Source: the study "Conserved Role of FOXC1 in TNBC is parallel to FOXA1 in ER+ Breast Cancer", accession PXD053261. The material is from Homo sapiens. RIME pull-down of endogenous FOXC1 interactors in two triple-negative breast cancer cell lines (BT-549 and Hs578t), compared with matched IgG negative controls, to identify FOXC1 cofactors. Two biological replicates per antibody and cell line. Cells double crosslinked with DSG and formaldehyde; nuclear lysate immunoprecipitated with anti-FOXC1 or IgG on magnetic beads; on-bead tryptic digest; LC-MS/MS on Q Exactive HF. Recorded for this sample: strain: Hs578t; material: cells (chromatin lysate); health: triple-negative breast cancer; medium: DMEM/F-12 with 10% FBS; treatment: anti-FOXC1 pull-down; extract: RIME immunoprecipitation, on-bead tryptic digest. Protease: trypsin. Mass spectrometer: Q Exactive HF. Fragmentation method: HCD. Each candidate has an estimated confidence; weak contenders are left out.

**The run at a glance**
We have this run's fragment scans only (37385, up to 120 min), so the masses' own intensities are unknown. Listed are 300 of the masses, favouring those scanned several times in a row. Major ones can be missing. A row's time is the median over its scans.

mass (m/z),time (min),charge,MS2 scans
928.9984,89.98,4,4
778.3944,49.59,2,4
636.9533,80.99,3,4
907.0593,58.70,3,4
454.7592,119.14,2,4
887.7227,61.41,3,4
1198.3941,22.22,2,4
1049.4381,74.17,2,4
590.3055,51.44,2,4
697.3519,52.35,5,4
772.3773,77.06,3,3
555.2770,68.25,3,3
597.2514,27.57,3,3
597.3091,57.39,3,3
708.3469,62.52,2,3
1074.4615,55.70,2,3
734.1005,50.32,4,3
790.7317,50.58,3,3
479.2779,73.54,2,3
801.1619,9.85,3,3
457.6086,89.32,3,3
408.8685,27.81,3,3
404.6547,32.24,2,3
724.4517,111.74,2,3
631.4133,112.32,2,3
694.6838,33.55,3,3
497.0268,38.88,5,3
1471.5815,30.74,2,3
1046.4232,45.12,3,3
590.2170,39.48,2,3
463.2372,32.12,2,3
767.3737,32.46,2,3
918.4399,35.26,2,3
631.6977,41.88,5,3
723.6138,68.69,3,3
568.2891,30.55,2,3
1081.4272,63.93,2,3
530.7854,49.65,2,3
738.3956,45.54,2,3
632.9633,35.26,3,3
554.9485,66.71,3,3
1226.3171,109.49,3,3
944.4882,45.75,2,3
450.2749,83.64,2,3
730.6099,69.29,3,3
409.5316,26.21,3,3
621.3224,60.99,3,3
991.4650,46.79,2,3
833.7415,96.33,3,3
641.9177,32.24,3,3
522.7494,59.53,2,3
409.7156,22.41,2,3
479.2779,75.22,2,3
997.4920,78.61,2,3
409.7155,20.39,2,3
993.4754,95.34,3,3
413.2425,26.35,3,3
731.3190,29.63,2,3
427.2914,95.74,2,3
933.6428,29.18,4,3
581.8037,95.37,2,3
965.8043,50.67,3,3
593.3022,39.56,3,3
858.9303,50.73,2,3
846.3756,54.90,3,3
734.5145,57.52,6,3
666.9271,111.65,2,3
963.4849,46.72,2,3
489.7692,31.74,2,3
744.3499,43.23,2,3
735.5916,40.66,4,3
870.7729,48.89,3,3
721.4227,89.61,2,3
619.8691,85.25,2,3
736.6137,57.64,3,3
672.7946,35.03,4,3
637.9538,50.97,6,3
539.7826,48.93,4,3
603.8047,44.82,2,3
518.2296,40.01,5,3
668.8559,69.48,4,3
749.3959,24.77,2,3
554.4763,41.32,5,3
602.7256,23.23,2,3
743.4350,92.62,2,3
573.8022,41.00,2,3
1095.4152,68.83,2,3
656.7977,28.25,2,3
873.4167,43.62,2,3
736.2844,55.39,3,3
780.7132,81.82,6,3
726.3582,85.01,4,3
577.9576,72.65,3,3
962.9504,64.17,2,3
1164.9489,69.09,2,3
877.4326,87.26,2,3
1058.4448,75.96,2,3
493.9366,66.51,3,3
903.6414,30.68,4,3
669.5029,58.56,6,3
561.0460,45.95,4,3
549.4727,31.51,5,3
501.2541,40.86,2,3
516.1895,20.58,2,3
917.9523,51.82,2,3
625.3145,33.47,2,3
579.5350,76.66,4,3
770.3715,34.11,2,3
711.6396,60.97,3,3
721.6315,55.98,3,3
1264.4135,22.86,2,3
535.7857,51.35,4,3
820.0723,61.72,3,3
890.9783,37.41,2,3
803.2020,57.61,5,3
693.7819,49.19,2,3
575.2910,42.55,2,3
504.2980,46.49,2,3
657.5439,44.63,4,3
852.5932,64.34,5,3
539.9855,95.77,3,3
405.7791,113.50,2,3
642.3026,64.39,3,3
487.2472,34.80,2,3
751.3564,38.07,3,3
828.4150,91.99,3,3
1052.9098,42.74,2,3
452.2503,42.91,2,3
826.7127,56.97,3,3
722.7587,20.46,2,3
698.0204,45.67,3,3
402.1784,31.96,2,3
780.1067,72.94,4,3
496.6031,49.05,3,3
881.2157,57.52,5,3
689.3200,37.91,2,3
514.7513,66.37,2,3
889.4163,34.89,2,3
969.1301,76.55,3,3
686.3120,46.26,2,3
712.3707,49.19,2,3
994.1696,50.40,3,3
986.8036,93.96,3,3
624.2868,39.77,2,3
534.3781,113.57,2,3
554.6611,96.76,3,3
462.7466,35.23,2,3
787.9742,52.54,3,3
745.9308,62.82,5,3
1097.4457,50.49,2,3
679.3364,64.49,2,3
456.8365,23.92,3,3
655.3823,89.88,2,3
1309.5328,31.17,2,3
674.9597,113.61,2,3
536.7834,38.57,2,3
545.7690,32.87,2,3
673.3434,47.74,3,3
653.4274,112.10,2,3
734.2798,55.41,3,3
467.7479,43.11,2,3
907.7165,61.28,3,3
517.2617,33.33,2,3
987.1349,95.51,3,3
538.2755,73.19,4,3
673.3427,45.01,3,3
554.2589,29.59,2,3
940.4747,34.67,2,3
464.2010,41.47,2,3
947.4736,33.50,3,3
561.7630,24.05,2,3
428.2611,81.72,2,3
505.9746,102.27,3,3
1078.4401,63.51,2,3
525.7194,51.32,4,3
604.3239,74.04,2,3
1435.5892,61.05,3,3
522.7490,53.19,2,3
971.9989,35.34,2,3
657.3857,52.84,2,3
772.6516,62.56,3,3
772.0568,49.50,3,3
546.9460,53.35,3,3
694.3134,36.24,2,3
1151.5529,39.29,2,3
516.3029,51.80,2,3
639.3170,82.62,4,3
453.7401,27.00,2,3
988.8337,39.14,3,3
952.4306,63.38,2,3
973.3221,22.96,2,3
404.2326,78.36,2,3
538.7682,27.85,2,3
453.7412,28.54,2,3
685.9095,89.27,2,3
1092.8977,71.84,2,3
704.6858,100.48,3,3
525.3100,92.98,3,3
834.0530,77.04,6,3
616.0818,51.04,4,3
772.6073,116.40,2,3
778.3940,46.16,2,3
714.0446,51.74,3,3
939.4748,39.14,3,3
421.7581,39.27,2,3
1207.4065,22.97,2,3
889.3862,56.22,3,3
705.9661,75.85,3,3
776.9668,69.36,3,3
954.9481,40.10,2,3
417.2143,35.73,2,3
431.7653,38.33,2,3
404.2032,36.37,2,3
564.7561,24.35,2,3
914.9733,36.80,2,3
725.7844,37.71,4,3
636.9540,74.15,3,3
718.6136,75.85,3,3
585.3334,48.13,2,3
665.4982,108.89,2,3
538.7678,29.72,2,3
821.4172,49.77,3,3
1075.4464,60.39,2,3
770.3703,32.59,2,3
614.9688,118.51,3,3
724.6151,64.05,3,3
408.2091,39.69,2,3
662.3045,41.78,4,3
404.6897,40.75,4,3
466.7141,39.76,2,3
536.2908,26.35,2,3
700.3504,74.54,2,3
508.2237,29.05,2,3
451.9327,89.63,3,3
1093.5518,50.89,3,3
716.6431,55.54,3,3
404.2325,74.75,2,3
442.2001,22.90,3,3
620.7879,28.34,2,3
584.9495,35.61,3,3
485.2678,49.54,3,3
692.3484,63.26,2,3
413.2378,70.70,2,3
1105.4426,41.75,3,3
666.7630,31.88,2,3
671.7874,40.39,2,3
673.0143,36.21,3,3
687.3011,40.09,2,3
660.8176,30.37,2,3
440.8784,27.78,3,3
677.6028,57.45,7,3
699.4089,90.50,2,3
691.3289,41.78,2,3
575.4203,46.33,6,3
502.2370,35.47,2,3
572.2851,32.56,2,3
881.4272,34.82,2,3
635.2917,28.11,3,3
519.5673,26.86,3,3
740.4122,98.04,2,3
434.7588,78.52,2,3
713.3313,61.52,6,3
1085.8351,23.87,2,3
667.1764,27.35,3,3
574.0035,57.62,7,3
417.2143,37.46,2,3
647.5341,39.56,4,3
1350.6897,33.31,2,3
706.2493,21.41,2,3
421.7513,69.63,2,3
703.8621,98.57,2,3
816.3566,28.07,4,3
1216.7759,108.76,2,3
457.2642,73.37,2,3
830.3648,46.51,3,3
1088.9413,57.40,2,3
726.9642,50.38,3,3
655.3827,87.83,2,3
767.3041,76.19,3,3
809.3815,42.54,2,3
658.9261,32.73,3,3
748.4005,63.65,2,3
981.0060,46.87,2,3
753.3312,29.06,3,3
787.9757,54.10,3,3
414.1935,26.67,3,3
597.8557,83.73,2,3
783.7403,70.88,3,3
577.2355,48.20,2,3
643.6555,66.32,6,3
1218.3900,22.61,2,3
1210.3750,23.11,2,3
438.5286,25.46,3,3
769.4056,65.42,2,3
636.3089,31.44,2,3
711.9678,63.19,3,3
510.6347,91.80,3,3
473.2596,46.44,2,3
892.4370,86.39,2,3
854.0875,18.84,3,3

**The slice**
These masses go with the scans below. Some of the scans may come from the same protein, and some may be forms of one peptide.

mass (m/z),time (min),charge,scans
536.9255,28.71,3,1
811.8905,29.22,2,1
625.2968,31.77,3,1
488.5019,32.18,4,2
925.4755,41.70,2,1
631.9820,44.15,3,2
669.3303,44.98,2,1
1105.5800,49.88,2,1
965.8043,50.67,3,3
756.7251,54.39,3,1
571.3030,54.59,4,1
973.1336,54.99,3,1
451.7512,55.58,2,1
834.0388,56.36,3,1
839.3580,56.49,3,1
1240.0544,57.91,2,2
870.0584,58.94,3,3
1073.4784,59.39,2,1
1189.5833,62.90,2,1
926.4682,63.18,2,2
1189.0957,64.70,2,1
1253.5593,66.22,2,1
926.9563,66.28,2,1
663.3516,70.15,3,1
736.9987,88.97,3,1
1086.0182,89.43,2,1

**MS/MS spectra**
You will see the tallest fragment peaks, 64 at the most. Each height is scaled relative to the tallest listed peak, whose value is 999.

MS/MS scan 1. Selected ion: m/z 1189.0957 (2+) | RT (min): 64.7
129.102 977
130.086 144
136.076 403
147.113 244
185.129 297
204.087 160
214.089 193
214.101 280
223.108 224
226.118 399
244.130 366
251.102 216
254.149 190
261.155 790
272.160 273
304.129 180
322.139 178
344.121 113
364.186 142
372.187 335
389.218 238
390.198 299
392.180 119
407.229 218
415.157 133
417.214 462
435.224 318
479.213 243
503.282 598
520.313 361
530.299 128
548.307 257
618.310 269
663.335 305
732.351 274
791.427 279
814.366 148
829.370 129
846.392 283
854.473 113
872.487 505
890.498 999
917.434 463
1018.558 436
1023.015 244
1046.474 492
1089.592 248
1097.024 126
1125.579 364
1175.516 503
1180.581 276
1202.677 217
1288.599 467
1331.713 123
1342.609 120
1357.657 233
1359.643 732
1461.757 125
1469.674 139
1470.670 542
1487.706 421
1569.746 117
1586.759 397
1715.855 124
Fragment ions: y1 = 147.11, y2 = 261.16, y3 = 390.20, y4 = 503.28, y5 = 618.31, y6 = 732.35, y7 = 846.39, y8 = 917.43, y9 = 1046.47, y10 = 1175.52, y11 = 1288.60, y12 = 1359.64, y13 = 1487.71, y14 = 1586.76, b2 = 185.13, b3 = 272.16, b4 = 435.22, b5 = 548.31, b6 = 663.34, b7 = 791.43, b8 = 890.50, b9 = 1018.56, b10 = 1089.59, b11 = 1202.68, b12 = 1331.71, y1-H2O = 129.10, y1-NH3 = 130.09, y2-NH3 = 244.13, y3-H2O = 372.19, y7-NH3 = 829.37, y12-NH3 = 1342.61, y13-H2O = 1469.67, y13-NH3 = 1470.67, y14-NH3 = 1569.75, b3-H2O = 254.15, b4-H2O = 417.21, b5-H2O = 530.30, b8-H2O = 872.49, a4 = 407.23, a5 = 520.31, precursor-NH3^2 = 1180.58, int SY-CO = 223.11, int SY = 251.10, int ASY-H2O = 304.13, int ASY = 322.14, int NND = 344.12, int SYL = 364.19, int YLD = 392.18, int ANND = 415.16, int SYLD = 479.21, Y immonium = 136.08
Best hit: LASYLDKVQALEEANNDLENK (0.99)

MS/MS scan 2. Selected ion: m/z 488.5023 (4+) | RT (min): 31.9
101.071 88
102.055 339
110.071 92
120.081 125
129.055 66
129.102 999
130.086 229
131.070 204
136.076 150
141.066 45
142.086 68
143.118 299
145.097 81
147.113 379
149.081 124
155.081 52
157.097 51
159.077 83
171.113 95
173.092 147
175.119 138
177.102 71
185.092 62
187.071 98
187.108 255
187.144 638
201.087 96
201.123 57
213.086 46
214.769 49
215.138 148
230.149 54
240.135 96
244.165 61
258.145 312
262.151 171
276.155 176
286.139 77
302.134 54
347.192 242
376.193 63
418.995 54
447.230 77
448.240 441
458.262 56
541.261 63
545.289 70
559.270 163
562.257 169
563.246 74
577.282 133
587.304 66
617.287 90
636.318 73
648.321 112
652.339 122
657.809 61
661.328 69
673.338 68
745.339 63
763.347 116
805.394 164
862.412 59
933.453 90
Fragment ions: y1 = 147.11, y2 = 276.16, y3 = 347.19, y4 = 448.24, y5 = 577.28, y6 = 648.32, y7 = 763.35, y8 = 862.41, y9 = 933.45, b2 = 215.14, b3^2 = 201.12, b4 = 458.26, b5 = 587.30, b10^2 = 545.29, b12^2 = 652.34, y1-H2O = 129.10, y1-NH3 = 130.09, y2-H2O = 258.15, y5-H2O = 559.27, y7-H2O = 745.34, a2 = 187.14, int AV-CO = 143.12, int TA-CO = 145.10, int TA-H2O = 155.08, int GE-CO = 159.08, int AV = 171.11, int TA = 173.09, int GE = 187.07, int AE = 201.09, int TK = 230.15, int AVD = 286.14, int AET = 302.13, E immonium = 102.06
Best hit: TLK(+58.01)GETTTKAVDAETAEK (0.60); TLKGETTTK(+58.01)AVDAETAEK (0.10)
Too few site-determining ions to place the modification firmly.

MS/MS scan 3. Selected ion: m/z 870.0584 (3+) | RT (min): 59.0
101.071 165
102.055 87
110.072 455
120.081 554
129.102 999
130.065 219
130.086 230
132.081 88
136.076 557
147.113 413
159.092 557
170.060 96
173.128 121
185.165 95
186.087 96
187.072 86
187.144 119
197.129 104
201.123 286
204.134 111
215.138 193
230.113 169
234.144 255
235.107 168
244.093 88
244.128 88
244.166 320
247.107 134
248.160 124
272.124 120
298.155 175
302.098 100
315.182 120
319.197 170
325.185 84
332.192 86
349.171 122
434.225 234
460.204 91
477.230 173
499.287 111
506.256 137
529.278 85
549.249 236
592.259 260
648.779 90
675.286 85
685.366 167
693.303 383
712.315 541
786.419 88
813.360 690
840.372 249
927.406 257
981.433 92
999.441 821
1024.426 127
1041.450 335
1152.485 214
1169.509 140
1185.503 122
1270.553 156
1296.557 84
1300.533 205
Fragment ions: y1 = 147.11, y2 = 248.16, y3 = 319.20, y4 = 434.23, y5 = 549.25, y6 = 712.32, y7 = 813.36, y8 = 999.44, y10 = 1185.50, y11 = 1300.53, y1-H2O = 129.10, y1-NH3 = 130.09, y8-H2O = 981.43, int GVD = 272.12, int DGE = 302.10, Q immonium = 101.07, E immonium = 102.06, F immonium = 120.08, Y immonium = 136.08, W immonium = 159.09
Best hit: VFK(+72.02)QYANDNGVDGEWTYDDATK (0.40)

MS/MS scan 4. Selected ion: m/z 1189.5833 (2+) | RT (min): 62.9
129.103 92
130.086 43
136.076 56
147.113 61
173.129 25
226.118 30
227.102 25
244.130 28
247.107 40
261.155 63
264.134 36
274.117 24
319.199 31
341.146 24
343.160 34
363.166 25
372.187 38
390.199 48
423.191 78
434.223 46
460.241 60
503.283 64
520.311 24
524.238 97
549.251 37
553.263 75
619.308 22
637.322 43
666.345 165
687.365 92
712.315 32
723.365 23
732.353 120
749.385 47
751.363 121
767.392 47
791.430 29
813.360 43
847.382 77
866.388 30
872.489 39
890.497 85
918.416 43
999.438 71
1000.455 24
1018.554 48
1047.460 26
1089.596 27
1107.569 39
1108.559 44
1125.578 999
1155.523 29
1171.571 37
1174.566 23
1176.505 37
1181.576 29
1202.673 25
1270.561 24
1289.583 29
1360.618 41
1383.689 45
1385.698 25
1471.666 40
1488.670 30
Relative to scan 1, the neutral mass is about 0.98 Da heavier. Recurring here: scan 1's b9, b10, b11, y1, y2, y3, y4 and y6. Moved by the same mass: scan 1's y7 to 847.38, y8 to 918.42, y9 to 1047.46, y10 to 1176.51, y11 to 1289.58.
Fragment ions: y1 = 147.11, y2 = 261.16, y3 = 390.20, y4 = 503.28, y6 = 732.35, y7 = 847.38, y8 = 918.42, y9 = 1047.46, y10 = 1176.51, y11 = 1289.58, y12 = 1360.62, y13 = 1488.67, b7 = 791.43, b8 = 890.50, b9 = 1018.55, b10 = 1089.60, b11 = 1202.67, y1-H2O = 129.10, y1-NH3 = 130.09, y2-NH3 = 244.13, y3-H2O = 372.19, y13-NH3 = 1471.67, b8-H2O = 872.49, int NDL = 343.16, Y immonium = 136.08
Best hit: LASYLDKVQALEEAN(+0.98)NDLENK (0.98)

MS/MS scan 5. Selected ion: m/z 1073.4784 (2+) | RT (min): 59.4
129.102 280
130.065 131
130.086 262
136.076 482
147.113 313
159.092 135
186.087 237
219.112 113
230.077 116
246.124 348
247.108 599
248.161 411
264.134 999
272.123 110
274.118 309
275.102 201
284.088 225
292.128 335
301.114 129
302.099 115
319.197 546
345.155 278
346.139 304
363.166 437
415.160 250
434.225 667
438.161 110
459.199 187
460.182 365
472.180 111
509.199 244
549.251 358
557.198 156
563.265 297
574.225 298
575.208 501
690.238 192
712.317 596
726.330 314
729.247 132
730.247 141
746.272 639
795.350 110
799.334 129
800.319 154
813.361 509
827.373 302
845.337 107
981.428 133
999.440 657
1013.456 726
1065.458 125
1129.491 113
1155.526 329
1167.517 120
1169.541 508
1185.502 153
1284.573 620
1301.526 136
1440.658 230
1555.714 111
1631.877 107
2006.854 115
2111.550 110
Fragment ions: no ion series assigned
Best hit: unassigned

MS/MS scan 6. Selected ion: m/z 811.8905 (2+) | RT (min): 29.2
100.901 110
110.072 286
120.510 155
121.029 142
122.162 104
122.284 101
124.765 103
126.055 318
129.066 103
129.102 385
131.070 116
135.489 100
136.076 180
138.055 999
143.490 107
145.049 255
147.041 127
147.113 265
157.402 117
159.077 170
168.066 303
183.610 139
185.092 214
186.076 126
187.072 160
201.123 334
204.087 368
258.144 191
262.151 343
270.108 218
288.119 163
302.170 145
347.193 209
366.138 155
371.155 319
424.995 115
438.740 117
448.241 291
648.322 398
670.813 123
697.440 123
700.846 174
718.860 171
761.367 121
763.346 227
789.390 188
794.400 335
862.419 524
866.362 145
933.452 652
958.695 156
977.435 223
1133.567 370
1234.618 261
Fragment ions: y1 = 147.11, y3 = 347.19, y4 = 448.24, y6 = 648.32, y7 = 763.35, y8 = 862.42, y9 = 933.45, y10 = 1133.57, y11 = 1234.62, y13^2 = 718.86, b2 = 187.07, b3 = 288.12, b7 = 761.37, y1-H2O = 129.10, y2-H2O = 258.14, b3-H2O = 270.11, b4-H2O = 371.16, a2 = 159.08
Best hit: GETTTK(+72.02)AVDAETAEK (0.75)

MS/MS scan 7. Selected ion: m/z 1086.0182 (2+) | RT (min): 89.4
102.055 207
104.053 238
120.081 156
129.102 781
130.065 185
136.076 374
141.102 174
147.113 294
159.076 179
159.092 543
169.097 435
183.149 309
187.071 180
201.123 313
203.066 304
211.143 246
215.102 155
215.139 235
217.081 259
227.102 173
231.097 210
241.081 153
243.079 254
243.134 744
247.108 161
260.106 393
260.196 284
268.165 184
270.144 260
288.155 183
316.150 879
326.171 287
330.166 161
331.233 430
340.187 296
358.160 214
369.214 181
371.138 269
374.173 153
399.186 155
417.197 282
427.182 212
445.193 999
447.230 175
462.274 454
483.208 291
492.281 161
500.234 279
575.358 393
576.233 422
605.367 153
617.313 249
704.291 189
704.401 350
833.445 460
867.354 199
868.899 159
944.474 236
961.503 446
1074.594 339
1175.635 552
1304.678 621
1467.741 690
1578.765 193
Fragment ions: y1 = 147.11, y2 = 260.20, y3 = 331.23, y4 = 462.27, y5 = 575.36, y6 = 704.40, y7 = 833.45, y8 = 961.50, y9 = 1074.59, y10 = 1175.64, y11 = 1304.68, y12 = 1467.74, b2 = 203.07, b3 = 316.15, b4 = 445.19, b5 = 576.23, b6 = 704.29, b7 = 867.35, y1-H2O = 129.10, y8-NH3 = 944.47, y13-NH3 = 1578.77, b4-H2O = 427.18, a3 = 288.16, a4 = 417.20, int TL = 215.14, int ET = 231.10, int LE = 243.13, int MQ = 260.11, int DLE = 358.16, int LEM = 374.17, int LQEE = 500.23, E immonium = 102.06, M immonium = 104.05, Y immonium = 136.08
Best hit: SDLEMQYETLQEELMALK (0.99)

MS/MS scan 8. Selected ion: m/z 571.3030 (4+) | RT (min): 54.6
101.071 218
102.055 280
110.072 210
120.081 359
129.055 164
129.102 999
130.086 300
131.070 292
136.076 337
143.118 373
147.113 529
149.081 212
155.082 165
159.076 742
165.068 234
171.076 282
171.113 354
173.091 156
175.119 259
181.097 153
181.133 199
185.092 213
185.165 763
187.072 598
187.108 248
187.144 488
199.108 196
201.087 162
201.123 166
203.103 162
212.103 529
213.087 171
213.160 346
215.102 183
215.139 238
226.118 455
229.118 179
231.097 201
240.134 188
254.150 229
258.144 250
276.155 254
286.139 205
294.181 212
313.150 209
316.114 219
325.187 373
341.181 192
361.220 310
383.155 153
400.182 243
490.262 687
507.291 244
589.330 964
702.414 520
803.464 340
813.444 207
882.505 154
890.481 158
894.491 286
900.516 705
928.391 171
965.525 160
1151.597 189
Fragment ions: y1 = 147.11, y2 = 294.18, y7 = 894.49, y8 = 965.53, y10 = 1151.60, b2 = 215.14, y1-H2O = 129.10, y1-NH3 = 130.09, a2 = 187.14, E immonium = 102.06, F immonium = 120.08
Best hit: TLKGETTTEAVDAATAEK(+72.02)VFK (0.40)

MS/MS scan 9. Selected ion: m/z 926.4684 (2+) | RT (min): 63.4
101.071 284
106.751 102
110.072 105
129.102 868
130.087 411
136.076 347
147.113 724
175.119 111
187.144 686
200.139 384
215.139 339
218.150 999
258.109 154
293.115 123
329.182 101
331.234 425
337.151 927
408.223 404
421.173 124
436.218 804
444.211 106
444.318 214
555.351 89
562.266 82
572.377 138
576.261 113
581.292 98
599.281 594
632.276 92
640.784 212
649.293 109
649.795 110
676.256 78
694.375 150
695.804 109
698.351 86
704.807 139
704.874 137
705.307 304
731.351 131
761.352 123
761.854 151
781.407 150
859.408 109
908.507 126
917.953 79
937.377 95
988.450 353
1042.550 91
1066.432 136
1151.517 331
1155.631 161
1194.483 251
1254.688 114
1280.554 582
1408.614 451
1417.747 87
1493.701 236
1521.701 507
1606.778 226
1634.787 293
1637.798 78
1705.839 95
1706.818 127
Fragment ions: y1 = 147.11, y2 = 218.15, y3 = 331.23, y4 = 444.32, y5 = 572.38, y11^2 = 704.87, y13 = 1637.80, b2 = 215.14, b3 = 329.18, b4 = 444.21, b6 = 731.35, b7 = 859.41, b8 = 988.45, b9 = 1151.52, b9^2 = 576.26, b10 = 1280.55, b10^2 = 640.78, b11 = 1408.61, b11^2 = 704.81, b12 = 1521.70, b12^2 = 761.35, b13 = 1634.79, b14 = 1705.84, y1-H2O = 129.10, y1-NH3 = 130.09, y2-H2O = 200.14, y5-NH3 = 555.35, b10-NH3^2 = 632.28, b11-H2O^2 = 695.80, a2 = 187.14, a12 = 1493.70, precursor-NH3^2 = 917.95, int QE = 258.11, int EY = 293.12, int QEY = 421.17, Q immonium = 101.07, Y immonium = 136.08, b12^2 13C = 761.85
Best hit: TLNDMRQEYEQLIAK (0.99)

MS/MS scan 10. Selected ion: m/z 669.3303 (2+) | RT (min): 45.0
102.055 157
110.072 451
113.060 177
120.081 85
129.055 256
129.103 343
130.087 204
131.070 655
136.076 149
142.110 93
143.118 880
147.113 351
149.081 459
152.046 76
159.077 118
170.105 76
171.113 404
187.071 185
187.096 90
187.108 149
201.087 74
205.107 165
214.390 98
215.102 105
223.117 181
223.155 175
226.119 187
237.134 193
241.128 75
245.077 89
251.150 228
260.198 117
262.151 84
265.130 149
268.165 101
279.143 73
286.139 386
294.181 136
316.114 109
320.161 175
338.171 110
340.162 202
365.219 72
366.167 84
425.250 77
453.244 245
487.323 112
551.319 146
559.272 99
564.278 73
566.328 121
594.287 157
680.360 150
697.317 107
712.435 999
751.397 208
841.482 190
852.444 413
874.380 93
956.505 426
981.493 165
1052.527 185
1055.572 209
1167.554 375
Fragment ions: y1 = 147.11, y2 = 294.18, y3 = 365.22, y4 = 551.32, y5 = 680.36, y6 = 751.40, y7 = 852.44, y8 = 981.49, y9 = 1052.53, y10 = 1167.55, b2 = 171.11, b3 = 286.14, y1-H2O = 129.10, y1-NH3 = 130.09, a2 = 143.12, int DAE = 316.11, E immonium = 102.06, F immonium = 120.08
Best hit: AVDAETAEK(+58.01)AFK (0.75)

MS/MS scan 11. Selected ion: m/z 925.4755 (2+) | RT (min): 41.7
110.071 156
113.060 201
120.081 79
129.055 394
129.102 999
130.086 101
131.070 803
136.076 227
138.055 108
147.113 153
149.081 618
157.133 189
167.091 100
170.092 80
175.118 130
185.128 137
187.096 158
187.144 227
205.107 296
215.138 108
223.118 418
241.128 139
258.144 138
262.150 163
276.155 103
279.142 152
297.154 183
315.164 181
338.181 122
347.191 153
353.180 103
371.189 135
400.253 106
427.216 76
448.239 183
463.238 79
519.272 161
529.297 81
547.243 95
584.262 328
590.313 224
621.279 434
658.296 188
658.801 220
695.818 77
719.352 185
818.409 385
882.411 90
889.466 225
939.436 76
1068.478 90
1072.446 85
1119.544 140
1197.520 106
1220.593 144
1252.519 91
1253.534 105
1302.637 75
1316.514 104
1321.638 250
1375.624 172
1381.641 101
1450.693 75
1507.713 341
Fragment ions: no ion series assigned
Best hit: unidentified

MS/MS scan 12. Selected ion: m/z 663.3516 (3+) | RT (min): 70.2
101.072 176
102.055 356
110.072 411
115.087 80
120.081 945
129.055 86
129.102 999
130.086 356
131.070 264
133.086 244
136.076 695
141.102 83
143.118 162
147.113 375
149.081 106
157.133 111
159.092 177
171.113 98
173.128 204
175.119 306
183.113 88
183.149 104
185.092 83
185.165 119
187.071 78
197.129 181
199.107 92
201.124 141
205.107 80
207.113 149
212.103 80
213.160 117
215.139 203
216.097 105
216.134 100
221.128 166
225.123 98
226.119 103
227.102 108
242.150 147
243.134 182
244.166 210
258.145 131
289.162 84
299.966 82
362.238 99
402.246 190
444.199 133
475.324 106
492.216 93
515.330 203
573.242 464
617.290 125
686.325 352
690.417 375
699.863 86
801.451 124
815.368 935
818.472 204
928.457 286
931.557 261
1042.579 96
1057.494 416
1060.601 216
Fragment ions: y1 = 147.11, y3 = 362.24, y4 = 475.32, y6 = 690.42, y7 = 818.47, y8 = 931.56, y9 = 1060.60, b5 = 573.24, b6 = 686.33, b7 = 815.37, b8 = 928.46, b9 = 1057.49, y1-H2O = 129.10, y1-NH3 = 130.09, y7-NH3 = 801.45, Q immonium = 101.07, E immonium = 102.06, H immonium = 110.07
Best hit: HGVQELEIELQSQLSKK + a sodium ion in place of a proton (+21.982 Da) (site open) (0.90)

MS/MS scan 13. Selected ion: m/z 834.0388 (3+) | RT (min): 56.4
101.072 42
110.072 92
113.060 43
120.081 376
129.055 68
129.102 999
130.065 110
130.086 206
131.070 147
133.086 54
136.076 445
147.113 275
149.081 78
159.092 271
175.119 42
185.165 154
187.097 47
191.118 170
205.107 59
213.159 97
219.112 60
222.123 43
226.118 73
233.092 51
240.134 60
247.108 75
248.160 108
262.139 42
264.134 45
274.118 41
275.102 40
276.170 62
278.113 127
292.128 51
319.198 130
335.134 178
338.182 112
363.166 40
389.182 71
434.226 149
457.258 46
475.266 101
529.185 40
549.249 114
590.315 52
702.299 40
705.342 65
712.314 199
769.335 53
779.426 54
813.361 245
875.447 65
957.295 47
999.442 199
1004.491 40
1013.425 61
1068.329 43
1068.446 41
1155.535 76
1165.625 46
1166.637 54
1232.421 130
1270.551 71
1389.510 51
Fragment ions: y1 = 147.11, y2 = 248.16, y3 = 319.20, y4 = 434.23, y5 = 549.25, y6 = 712.31, y7 = 813.36, y8 = 999.44, y10 = 1155.54, y11 = 1270.55, y18^2 = 1013.43, b2 = 219.11, b4 = 475.27, y1-H2O = 129.10, y1-NH3 = 130.09, y19-H2O^2 = 1068.45, b4-H2O = 457.26, a2 = 191.12, int QY-CO = 264.13, int FK = 276.17, int QY = 292.13, int QYA = 363.17, Q immonium = 101.07, F immonium = 120.08, Y immonium = 136.08, W immonium = 159.09
Best hit: AFKQYANDNGVDGVWTYDDATK and a sodium ion in place of a proton (+21.982 Da), position not fixed by the fragments (0.90)

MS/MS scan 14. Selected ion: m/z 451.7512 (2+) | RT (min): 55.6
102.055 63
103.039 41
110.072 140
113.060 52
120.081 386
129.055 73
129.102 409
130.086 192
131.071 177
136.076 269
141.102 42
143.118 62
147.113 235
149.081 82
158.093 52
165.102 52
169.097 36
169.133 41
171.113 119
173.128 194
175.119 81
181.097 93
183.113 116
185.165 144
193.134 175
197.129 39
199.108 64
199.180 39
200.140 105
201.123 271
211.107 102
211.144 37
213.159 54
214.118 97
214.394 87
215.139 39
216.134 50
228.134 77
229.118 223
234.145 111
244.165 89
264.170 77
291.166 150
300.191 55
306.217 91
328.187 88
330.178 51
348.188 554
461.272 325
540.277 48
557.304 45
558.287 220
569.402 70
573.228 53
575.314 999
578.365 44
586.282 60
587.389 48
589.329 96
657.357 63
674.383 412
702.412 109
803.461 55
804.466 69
Fragment ions: y1 = 147.11, y4 = 461.27, y5 = 575.31, y6 = 674.38, b2 = 229.12, b3 = 328.19, y1-H2O = 129.10, y1-NH3 = 130.09, y5-H2O = 557.30, y5-NH3 = 558.29, y6-NH3 = 657.36, b2-H2O = 211.11, a2 = 201.12, a3 = 300.19, E immonium = 102.06
Best hit: IDVNKEGK (0.95)

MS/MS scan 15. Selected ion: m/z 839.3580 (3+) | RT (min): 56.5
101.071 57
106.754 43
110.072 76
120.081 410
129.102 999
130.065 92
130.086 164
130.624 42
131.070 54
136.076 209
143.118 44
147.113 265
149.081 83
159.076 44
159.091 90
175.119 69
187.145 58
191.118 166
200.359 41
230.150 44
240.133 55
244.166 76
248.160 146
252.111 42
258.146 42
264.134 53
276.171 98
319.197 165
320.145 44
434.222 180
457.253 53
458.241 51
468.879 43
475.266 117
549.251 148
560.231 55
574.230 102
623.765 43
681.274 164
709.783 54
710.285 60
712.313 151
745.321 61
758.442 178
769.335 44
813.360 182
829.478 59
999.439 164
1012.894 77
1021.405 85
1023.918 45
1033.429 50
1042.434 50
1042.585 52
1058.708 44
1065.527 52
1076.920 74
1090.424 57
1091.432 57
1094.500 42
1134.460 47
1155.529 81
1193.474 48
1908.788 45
Relative to scan 13, the neutral mass is about 15.96 Da heavier. Recurring here: that scan's y2, y3, y4, y5, y6, y7, y8 and y10. Shifted by that mass, divided by the ion's charge: that scan's y18^2 to 1021.41.
Fragment ions: y1 = 147.11, y2 = 248.16, y3 = 319.20, y4 = 434.22, y5 = 549.25, y6 = 712.31, y7 = 813.36, y8 = 999.44, y10 = 1155.53, y18^2 = 1021.41, b4 = 475.27, b9 = 1090.42, b10^2 = 574.23, b11^2 = 623.77, b12^2 = 681.27, b13^2 = 709.78, y1-H2O = 129.10, y1-NH3 = 130.09, y2-H2O = 230.15, y18-NH3^2 = 1012.89, y19-NH3^2 = 1076.92, b4-H2O = 457.25, b4-NH3 = 458.24, a2 = 191.12, int FK = 276.17, Q immonium = 101.07, F immonium = 120.08, Y immonium = 136.08, W immonium = 159.09, b13^2 13C = 710.29, b9 13C = 1091.43
Best hit: AFKQYANDNGVDGVWTYDDATK with a calcium ion in place of two protons (+37.947 Da) (unlocalised) (0.90)

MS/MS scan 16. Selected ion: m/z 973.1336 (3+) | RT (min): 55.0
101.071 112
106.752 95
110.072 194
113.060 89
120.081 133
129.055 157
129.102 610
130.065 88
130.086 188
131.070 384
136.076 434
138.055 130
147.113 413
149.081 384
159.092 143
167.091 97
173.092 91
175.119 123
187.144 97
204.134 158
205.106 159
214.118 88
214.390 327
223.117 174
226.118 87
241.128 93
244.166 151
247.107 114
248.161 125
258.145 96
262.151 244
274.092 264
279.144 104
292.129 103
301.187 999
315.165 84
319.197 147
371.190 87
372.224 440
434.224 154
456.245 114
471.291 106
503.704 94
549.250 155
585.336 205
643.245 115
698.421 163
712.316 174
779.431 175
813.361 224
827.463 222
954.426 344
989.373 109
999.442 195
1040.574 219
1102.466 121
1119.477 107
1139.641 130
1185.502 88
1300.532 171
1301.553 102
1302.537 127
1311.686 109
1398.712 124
Fragment ions: y1 = 147.11, y2 = 204.13, y3 = 301.19, y4 = 372.22, y5 = 471.29, y6 = 585.34, y7 = 698.42, y8 = 827.46, y10 = 1040.57, y11 = 1139.64, y13 = 1311.69, y14 = 1398.71, b8^2 = 503.70, b9 = 1119.48, y1-H2O = 129.10, y1-NH3 = 130.09, b5-NH3 = 643.25, b8-NH3 = 989.37, b9-NH3 = 1102.47, int APG = 226.12, int NVEI = 456.25, Q immonium = 101.07, H immonium = 110.07
Best hit: NHKEEMSQLTGQNSGDVNVEINVAPGK, carrying a sodium ion in place of a proton (+21.982 Da) at an undetermined site (0.90)

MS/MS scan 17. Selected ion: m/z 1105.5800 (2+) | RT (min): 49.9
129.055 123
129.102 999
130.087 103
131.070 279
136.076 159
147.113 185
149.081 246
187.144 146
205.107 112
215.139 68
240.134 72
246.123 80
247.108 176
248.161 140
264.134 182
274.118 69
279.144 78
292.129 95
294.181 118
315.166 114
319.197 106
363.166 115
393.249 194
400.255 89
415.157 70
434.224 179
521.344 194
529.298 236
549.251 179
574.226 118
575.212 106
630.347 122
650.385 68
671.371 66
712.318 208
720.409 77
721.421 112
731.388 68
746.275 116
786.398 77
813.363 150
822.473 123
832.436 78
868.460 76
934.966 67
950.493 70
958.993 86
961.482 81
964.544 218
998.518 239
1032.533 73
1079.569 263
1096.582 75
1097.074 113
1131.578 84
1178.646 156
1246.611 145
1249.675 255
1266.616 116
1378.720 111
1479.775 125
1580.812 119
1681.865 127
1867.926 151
Fragment ions: y1 = 147.11, y2 = 294.18, y3 = 393.25, y4 = 521.34, y5 = 650.39, y6 = 721.42, y7 = 822.47, y9 = 964.54, y10 = 1079.57, y11 = 1178.65, y12 = 1249.68, y13 = 1378.72, y14 = 1479.78, y15 = 1580.81, y16 = 1681.87, y18 = 1867.93, y19^2 = 998.52, b2 = 215.14, b4 = 400.26, b5 = 529.30, b6 = 630.35, b7 = 731.39, b8 = 832.44, b9 = 961.48, b11 = 1131.58, b12 = 1246.61, b19^2 = 958.99, y1-H2O = 129.10, y1-NH3 = 130.09, a2 = 187.14, precursor-H2O^2 = 1096.58, precursor-NH3^2 = 1097.07, int KGE = 315.17
Best hit: TLKGETTTEAVDAATAEKVFK (0.99)

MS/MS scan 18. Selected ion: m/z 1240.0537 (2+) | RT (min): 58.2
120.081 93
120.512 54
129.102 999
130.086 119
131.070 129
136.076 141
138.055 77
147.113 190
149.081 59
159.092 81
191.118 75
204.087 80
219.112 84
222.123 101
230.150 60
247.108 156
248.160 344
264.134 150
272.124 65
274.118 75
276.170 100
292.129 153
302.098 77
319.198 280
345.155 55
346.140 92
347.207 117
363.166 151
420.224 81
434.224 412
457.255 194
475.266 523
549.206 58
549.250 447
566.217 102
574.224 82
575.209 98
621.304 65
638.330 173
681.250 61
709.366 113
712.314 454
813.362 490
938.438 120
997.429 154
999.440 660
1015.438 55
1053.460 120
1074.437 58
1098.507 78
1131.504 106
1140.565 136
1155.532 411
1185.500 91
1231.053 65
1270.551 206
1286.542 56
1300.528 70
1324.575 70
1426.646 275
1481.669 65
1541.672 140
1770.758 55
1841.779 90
Relative to scan 13, this peptide measures about 21.00 Da lighter. Shared peaks include that scan's y3, y4, y5, y6, y7, y8, y10 and y11.
Fragment ions: y1 = 147.11, y2 = 248.16, y3 = 319.20, y4 = 434.22, y5 = 549.25, y6 = 712.31, y7 = 813.36, y8 = 999.44, y9 = 1098.51, y10 = 1155.53, y11 = 1270.55, y13 = 1426.65, y14 = 1541.67, y16 = 1770.76, y17 = 1841.78, b2 = 219.11, b3 = 347.21, b4 = 475.27, b5 = 638.33, b6 = 709.37, b8 = 938.44, b9 = 1053.46, b12 = 1324.58, y1-H2O = 129.10, y1-NH3 = 130.09, y2-H2O = 230.15, b4-H2O = 457.26, b5-NH3 = 621.30, a2 = 191.12, precursor-H2O^2 = 1231.05, int QY-CO = 264.13, int N(+0.98)GV = 272.12, int FK = 276.17, int QY = 292.13, int DDA = 302.10, int QYA = 363.17, int KQY = 420.22, F immonium = 120.08, Y immonium = 136.08, W immonium = 159.09
Best hit: AFKQYANDN(+0.98)GVDGVWTYDDATK (0.99)

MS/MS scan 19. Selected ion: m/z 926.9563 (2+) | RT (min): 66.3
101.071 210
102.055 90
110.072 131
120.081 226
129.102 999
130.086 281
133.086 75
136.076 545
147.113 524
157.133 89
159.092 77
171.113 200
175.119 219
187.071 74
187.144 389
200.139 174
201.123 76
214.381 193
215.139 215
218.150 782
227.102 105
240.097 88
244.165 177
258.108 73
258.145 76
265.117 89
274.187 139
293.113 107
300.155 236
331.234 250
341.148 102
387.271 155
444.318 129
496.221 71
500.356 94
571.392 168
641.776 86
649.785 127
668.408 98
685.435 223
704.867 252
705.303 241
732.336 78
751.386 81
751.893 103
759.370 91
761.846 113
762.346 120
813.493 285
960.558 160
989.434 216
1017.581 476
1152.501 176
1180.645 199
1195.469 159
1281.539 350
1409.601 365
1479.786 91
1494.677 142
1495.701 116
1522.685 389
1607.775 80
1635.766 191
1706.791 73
Compared with scan 9, the neutral mass is about 0.98 Da heavier. Recurring here: that scan's b2, y1, y2, y3, y4 and y11^2. Shifted by that mass: that scan's b6 to 732.34, b8 to 989.43, b9 to 1152.50, b10 to 1281.54, b11 to 1409.60.
Fragment ions: y1 = 147.11, y2 = 218.15, y3 = 331.23, y4 = 444.32, y11^2 = 704.87, b2 = 215.14, b6 = 732.34, b8 = 989.43, b9 = 1152.50, b10 = 1281.54, b11 = 1409.60, b11^2 = 705.30, b12 = 1522.69, b12^2 = 761.85, b13 = 1635.77, b14 = 1706.79, y1-H2O = 129.10, y1-NH3 = 130.09, y2-H2O = 200.14, y2-NH3 = 201.12, a2 = 187.14, a13 = 1607.78, int QE-H2O = 240.10, int QE = 258.11, int EY-CO = 265.12, int EY = 293.11, Q immonium = 101.07, E immonium = 102.06, Y immonium = 136.08, b12^2 13C = 762.35
Best hit: TLN(+0.98)DMRQEYEQLIAK (0.95)

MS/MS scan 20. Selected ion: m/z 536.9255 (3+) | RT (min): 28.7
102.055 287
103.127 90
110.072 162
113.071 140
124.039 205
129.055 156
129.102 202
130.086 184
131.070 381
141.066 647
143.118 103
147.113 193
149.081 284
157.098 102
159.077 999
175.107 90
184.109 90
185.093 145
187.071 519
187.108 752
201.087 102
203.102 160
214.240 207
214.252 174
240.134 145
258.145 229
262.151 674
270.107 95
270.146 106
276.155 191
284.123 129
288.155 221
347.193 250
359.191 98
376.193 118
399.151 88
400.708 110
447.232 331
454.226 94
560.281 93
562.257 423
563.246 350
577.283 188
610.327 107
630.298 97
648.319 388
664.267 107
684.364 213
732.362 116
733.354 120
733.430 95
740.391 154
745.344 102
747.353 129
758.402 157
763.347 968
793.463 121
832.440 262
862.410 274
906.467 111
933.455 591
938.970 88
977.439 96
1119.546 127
Fragment ions: y1 = 147.11, y2 = 276.16, y3 = 347.19, y5 = 577.28, y6 = 648.32, y7 = 763.35, y8 = 862.41, y9 = 933.46, y10 = 1119.55, y10^2 = 560.28, b2 = 187.07, b7 = 747.35, y1-H2O = 129.10, y1-NH3 = 130.09, y2-H2O = 258.15, b3-H2O = 270.11, a2 = 159.08, int TK(+58.01)A = 359.19, E immonium = 102.06
Best hit: GETTTK(+58.01)AVDAETAEK (0.75)

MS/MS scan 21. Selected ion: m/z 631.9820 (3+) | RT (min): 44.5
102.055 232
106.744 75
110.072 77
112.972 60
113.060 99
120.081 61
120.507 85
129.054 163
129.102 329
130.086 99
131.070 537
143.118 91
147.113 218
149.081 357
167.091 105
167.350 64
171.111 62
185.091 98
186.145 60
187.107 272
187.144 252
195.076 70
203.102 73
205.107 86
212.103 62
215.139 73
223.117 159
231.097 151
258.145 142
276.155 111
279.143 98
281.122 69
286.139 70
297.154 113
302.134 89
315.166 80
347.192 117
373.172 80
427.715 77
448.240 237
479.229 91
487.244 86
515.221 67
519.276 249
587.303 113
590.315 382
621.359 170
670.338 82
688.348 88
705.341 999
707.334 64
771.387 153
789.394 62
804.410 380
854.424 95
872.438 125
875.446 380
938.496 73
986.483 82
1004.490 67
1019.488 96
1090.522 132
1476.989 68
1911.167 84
Fragment ions: y1 = 147.11, y2 = 276.16, y3 = 347.19, y4 = 448.24, y5 = 519.28, y6 = 590.32, y7 = 705.34, y8 = 804.41, y9 = 875.45, y10 = 1004.49, b2 = 215.14, b5 = 587.30, b6 = 688.35, b7 = 789.39, b9 = 1019.49, b10 = 1090.52, y1-H2O = 129.10, y1-NH3 = 130.09, y2-H2O = 258.15, y10-H2O = 986.48, b6-H2O = 670.34, b7-H2O = 771.39, b8-H2O = 872.44, a2 = 187.14, int AV-CO = 143.12, int AV = 171.11, int TT-H2O = 185.09, int TT = 203.10, int ET = 231.10, int AVD = 286.14, int TEA = 302.13, int AATA = 315.17, int K(+58.01)GE = 373.17, E immonium = 102.06
Best hit: TLK(+58.01)GETTTEAVDAATAEK (0.70)

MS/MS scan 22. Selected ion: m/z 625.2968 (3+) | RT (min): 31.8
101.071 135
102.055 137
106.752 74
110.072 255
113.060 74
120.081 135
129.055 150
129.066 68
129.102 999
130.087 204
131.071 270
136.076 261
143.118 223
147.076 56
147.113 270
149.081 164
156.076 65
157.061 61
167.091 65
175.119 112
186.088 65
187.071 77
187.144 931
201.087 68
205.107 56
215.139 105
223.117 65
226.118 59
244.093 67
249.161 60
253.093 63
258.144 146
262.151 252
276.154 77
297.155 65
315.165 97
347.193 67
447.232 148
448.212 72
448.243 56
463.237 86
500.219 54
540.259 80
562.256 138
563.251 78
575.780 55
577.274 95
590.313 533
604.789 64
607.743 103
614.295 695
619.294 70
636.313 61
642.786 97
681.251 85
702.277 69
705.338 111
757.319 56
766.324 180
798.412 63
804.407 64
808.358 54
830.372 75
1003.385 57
Compared with scan 17, the neutral mass is about 336.28 Da lighter. The peaks in common include that scan's b2 and y1. Moved by the same mass, divided by the ion's charge: that scan's y19^2 to 830.37 (y16^2 here).
Fragment ions: y1 = 147.11, y2 = 276.15, y3 = 347.19, y4 = 448.24, y6 = 590.31, y7 = 705.34, y8 = 804.41, y15^2 = 766.32, y16^2 = 830.37, b2 = 215.14, b9^2 = 500.22, b12^2 = 642.79, y1-H2O = 129.10, y1-NH3 = 130.09, y2-H2O = 258.14, y15-H2O^2 = 757.32, a2 = 187.14, precursor-H2O^3 = 619.29, int AATA = 315.17, E immonium = 102.06
Best hit: TLKGETTTEAVDAATAEK plus a potassium ion in place of a proton (+37.956 Da), site not determined (0.90)

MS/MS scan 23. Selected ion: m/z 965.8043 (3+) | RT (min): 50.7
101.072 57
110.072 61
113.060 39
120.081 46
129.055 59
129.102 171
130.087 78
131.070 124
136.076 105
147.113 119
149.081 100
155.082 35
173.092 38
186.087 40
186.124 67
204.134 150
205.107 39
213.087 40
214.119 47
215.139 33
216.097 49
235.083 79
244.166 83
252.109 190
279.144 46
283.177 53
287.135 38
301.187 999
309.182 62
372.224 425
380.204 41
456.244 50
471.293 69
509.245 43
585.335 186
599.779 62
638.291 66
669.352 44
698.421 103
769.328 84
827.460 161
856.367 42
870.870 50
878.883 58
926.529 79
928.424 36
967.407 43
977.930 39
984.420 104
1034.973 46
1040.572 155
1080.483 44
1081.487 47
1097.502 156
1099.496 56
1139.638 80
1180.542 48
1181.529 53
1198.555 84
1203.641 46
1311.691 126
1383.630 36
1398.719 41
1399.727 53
Against scan 16, the neutral mass is about 21.99 Da lighter. Shared peaks include scan 16's y5, y6, y7, y8, y10, y11, y13 and y14. Moved by the same mass: that scan's b9 to 1097.50.
Fragment ions: y1 = 147.11, y2 = 204.13, y3 = 301.19, y4 = 372.22, y5 = 471.29, y6 = 585.34, y7 = 698.42, y8 = 827.46, y9 = 926.53, y10 = 1040.57, y11 = 1139.64, y13 = 1311.69, y14 = 1398.72, b2 = 252.11, b3 = 380.20, b4 = 509.25, b5 = 638.29, b6 = 769.33, b7 = 856.37, b8 = 984.42, b9 = 1097.50, b10 = 1198.56, b10^2 = 599.78, b12 = 1383.63, b16^2 = 878.88, b17^2 = 928.42, b19^2 = 1034.97, b20^2 = 1099.50, y1-H2O = 129.10, y1-NH3 = 130.09, y2-H2O = 186.12, y3-H2O = 283.18, b2-NH3 = 235.08, b9-NH3 = 1080.48, b10-H2O = 1180.54, b10-NH3 = 1181.53, int PG = 155.08, int GQ = 186.09, int VN = 214.12, int LT = 215.14, int SQ = 216.10, int TGQ = 287.14, int NVEI = 456.24, Q immonium = 101.07, H immonium = 110.07, b9-NH3 13C = 1081.49, y14 13C = 1399.73
Best hit: NHKEEMSQLTGQNSGDVNVEINVAPGK (0.99)

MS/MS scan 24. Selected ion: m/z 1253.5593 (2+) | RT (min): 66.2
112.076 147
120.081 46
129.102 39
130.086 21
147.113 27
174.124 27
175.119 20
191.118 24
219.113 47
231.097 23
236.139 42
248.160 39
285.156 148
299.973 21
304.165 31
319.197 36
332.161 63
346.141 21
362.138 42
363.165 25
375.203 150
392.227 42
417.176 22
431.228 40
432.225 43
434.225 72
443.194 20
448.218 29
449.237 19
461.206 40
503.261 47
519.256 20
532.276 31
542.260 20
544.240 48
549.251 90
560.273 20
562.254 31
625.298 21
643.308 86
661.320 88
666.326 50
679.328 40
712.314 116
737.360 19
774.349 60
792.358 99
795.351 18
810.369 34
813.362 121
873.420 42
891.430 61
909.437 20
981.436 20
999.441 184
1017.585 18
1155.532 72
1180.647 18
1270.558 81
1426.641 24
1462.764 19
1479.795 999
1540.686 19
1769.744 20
Relative to scan 13, this peptide measures about 6.01 Da heavier. Shared peaks include that scan's y3, y4, y5, y6, y7, y8, y10 and y11.
Fragment ions: y1 = 147.11, y2 = 248.16, y3 = 319.20, y4 = 434.23, y5 = 549.25, y6 = 712.31, y7 = 813.36, y8 = 999.44, y10 = 1155.53, y11 = 1270.56, y13 = 1426.64, y14 = 1540.69, b2 = 219.11, b3 = 375.20, b4 = 503.26, b5 = 666.33, b6 = 737.36, y1-H2O = 129.10, y1-NH3 = 130.09, y7-H2O = 795.35, y8-H2O = 981.44, a2 = 191.12, int QYA = 363.17, int FK(+27.99)Q = 432.23, int K(+27.99)QY = 448.22, int K(+27.99)QYA = 519.26, F immonium = 120.08
Best hit: AFK(+27.99)QYANDNGVDGVWTYDDATK (0.90)

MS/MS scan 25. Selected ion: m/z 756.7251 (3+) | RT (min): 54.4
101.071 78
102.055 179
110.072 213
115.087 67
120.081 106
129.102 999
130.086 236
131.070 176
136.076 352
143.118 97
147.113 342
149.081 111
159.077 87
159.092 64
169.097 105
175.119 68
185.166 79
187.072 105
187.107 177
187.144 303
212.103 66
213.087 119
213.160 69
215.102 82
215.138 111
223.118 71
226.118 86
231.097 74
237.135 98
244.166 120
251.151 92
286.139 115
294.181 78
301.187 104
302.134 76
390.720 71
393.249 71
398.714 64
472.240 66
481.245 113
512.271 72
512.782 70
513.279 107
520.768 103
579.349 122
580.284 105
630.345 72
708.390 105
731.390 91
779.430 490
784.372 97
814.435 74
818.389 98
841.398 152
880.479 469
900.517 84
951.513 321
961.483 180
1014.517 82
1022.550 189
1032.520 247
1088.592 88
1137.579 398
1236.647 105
Against scan 17, this peptide measures about 58.01 Da heavier. The peaks in common include that scan's b2, b6, b7, b9, y1, y2 and y3. Moved by the same mass: scan 17's y4 to 579.35, y5 to 708.39, y6 to 779.43, y7 to 880.48, y9 to 1022.55.
Fragment ions: y1 = 147.11, y2 = 294.18, y3 = 393.25, y4 = 579.35, y5 = 708.39, y6 = 779.43, y7 = 880.48, y8 = 951.51, y9 = 1022.55, y10 = 1137.58, y11 = 1236.65, b2 = 215.14, b6 = 630.35, b7 = 731.39, b9 = 961.48, b9^2 = 481.25, b10 = 1032.52, y1-H2O = 129.10, y1-NH3 = 130.09, b5-NH3 = 512.27, b8-H2O = 814.44, b9-H2O^2 = 472.24, b10-H2O = 1014.52, a2 = 187.14, int GE-CO = 159.08, int GE = 187.07, int VD-CO = 187.11, int ET-H2O = 213.09, int VD = 215.10, int ET = 231.10, int AVD = 286.14, int TEA = 302.13, E immonium = 102.06, F immonium = 120.08
Best hit: TLKGETTTEAVDAATAEK(+58.01)VFK (0.75)

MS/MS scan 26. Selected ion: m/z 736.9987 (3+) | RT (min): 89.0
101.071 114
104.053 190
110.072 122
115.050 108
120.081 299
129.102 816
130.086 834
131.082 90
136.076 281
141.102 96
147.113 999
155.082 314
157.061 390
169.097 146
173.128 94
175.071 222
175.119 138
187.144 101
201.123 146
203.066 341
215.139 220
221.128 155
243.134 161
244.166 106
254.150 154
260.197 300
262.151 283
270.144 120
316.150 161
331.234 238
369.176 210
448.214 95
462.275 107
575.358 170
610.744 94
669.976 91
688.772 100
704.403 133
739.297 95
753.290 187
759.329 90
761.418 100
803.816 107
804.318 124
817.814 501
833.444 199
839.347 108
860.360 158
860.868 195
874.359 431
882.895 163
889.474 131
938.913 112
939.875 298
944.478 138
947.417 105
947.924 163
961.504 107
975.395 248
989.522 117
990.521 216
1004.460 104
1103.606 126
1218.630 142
Relative to scan 7, this peptide measures about 37.95 Da heavier. The peaks in common include scan 7's y1, y2, y3, y4, y5, y6, y7 and y8.
Fragment ions: y1 = 147.11, y2 = 260.20, y3 = 331.23, y4 = 462.28, y5 = 575.36, y6 = 704.40, y7 = 833.44, y8 = 961.50, y14^2 = 882.90, y15^2 = 947.42, b2 = 203.07, b3 = 316.15, y1-H2O = 129.10, y1-NH3 = 130.09, y8-NH3 = 944.48, y15-NH3^2 = 938.91, a2 = 175.07, Q immonium = 101.07, M immonium = 104.05, Y immonium = 136.08, y15^2 13C = 947.92
Best hit: SDLEMQYETLQEELMALK + a potassium ion in place of a proton (+37.956 Da) (site open) (0.90)

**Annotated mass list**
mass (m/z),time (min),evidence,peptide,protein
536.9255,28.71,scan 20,GETTTK(+58.01)AVDAETAEK (uncertain),"spg of Streptococcus sp., a contaminant, if the peptide is right"
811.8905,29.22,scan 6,GETTTK(+72.02)AVDAETAEK (uncertain),"spg of Streptococcus sp., a contaminant, if the peptide is right"
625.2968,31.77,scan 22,"TLKGETTTEAVDAATAEK, carrying a potassium ion in place of a proton (+37.956 Da) at an undetermined site","spg of Streptococcus sp., a contaminant"
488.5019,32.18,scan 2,TLK(+58.01)GETTTKAVDAETAEK (uncertain),"spg of Streptococcus sp., a contaminant, if the peptide is right"
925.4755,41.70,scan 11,unknown,-
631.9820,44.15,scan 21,TLK(+58.01)GETTTEAVDAATAEK (uncertain),"spg of Streptococcus sp., a contaminant, if the peptide is right"
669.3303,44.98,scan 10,AVDAETAEK(+58.01)AFK (uncertain),"spg of Streptococcus sp., a contaminant, if the peptide is right"
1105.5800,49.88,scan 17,TLKGETTTEAVDAATAEKVFK,"spg of Streptococcus sp., a contaminant"
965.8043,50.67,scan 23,NHKEEMSQLTGQNSGDVNVEINVAPGK,"KRT9 (or a close relative), a contaminant"
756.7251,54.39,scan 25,TLKGETTTEAVDAATAEK(+58.01)VFK (uncertain),"spg of Streptococcus sp., a contaminant, if the peptide is right"
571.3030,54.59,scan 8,TLKGETTTEAVDAATAEK(+72.02)VFK (only a guess),"spg of Streptococcus sp., a contaminant, if the peptide is right"
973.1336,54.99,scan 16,"NHKEEMSQLTGQNSGDVNVEINVAPGK and a sodium ion in place of a proton (+21.982 Da), position not fixed by the fragments","KRT9 (or a close relative), a contaminant"
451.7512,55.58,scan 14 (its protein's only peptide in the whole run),IDVNKEGK,PTPRB (rests on one peptide)
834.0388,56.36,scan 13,"AFKQYANDNGVDGVWTYDDATK, carrying a sodium ion in place of a proton (+21.982 Da) at an undetermined site","spg of Streptococcus sp., a contaminant"
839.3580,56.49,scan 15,AFKQYANDNGVDGVWTYDDATK with a calcium ion in place of two protons (+37.947 Da); the site is not settled,"spg of Streptococcus sp., a contaminant"
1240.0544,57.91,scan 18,AFKQYANDN(+0.98)GVDGVWTYDDATK,"spg of Streptococcus sp., a contaminant"
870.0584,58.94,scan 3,VFK(+72.02)QYANDNGVDGEWTYDDATK (only a guess),"spg of Streptococcus sp., a contaminant, if the peptide is right"
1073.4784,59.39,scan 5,unknown,-
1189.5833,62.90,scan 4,LASYLDKVQALEEAN(+0.98)NDLENK,"KRT9 (or a close relative), a contaminant"
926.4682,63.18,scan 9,TLNDMRQEYEQLIAK,"KRT9 (or a close relative), a contaminant"
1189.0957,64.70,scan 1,LASYLDKVQALEEANNDLENK,"KRT9 (or a close relative), a contaminant"
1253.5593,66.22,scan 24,AFK(+27.99)QYANDNGVDGVWTYDDATK,"spg of Streptococcus sp., a contaminant"
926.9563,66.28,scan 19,TLN(+0.98)DMRQEYEQLIAK,"KRT9 (or a close relative), a contaminant"
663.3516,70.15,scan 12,HGVQELEIELQSQLSKK with a sodium ion in place of a proton (+21.982 Da); the site is not settled,"KRT9 (or a close relative), a contaminant"
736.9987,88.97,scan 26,SDLEMQYETLQEELMALK with a potassium ion in place of a proton (+37.956 Da) (unlocalised),"KRT9 (or a close relative), a contaminant"
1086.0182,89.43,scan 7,SDLEMQYETLQEELMALK,"KRT9 (or a close relative), a contaminant"

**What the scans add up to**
- Scans 1, 4, 7, 9, 12, 16, 19, 23 and 26: 5 peptides of Keratin, type I cytoskeletal 9 (KRT9, P35527), a common contaminant. These scans cover residues 164-184, 272-289, 291-317, 322-336 and 375-391 of its 623 residues.
- Scans 13, 15, 17, 18, 22 and 24: 3 peptides of Immunoglobulin G-binding protein G (spg, P06654, Streptococcus sp.), a common contaminant. These scans cover residues 237-257 and 325-346 of its 448 residues. Scans 2, 3, 6, 8, 10, 20, 21 and 25 may belong here too.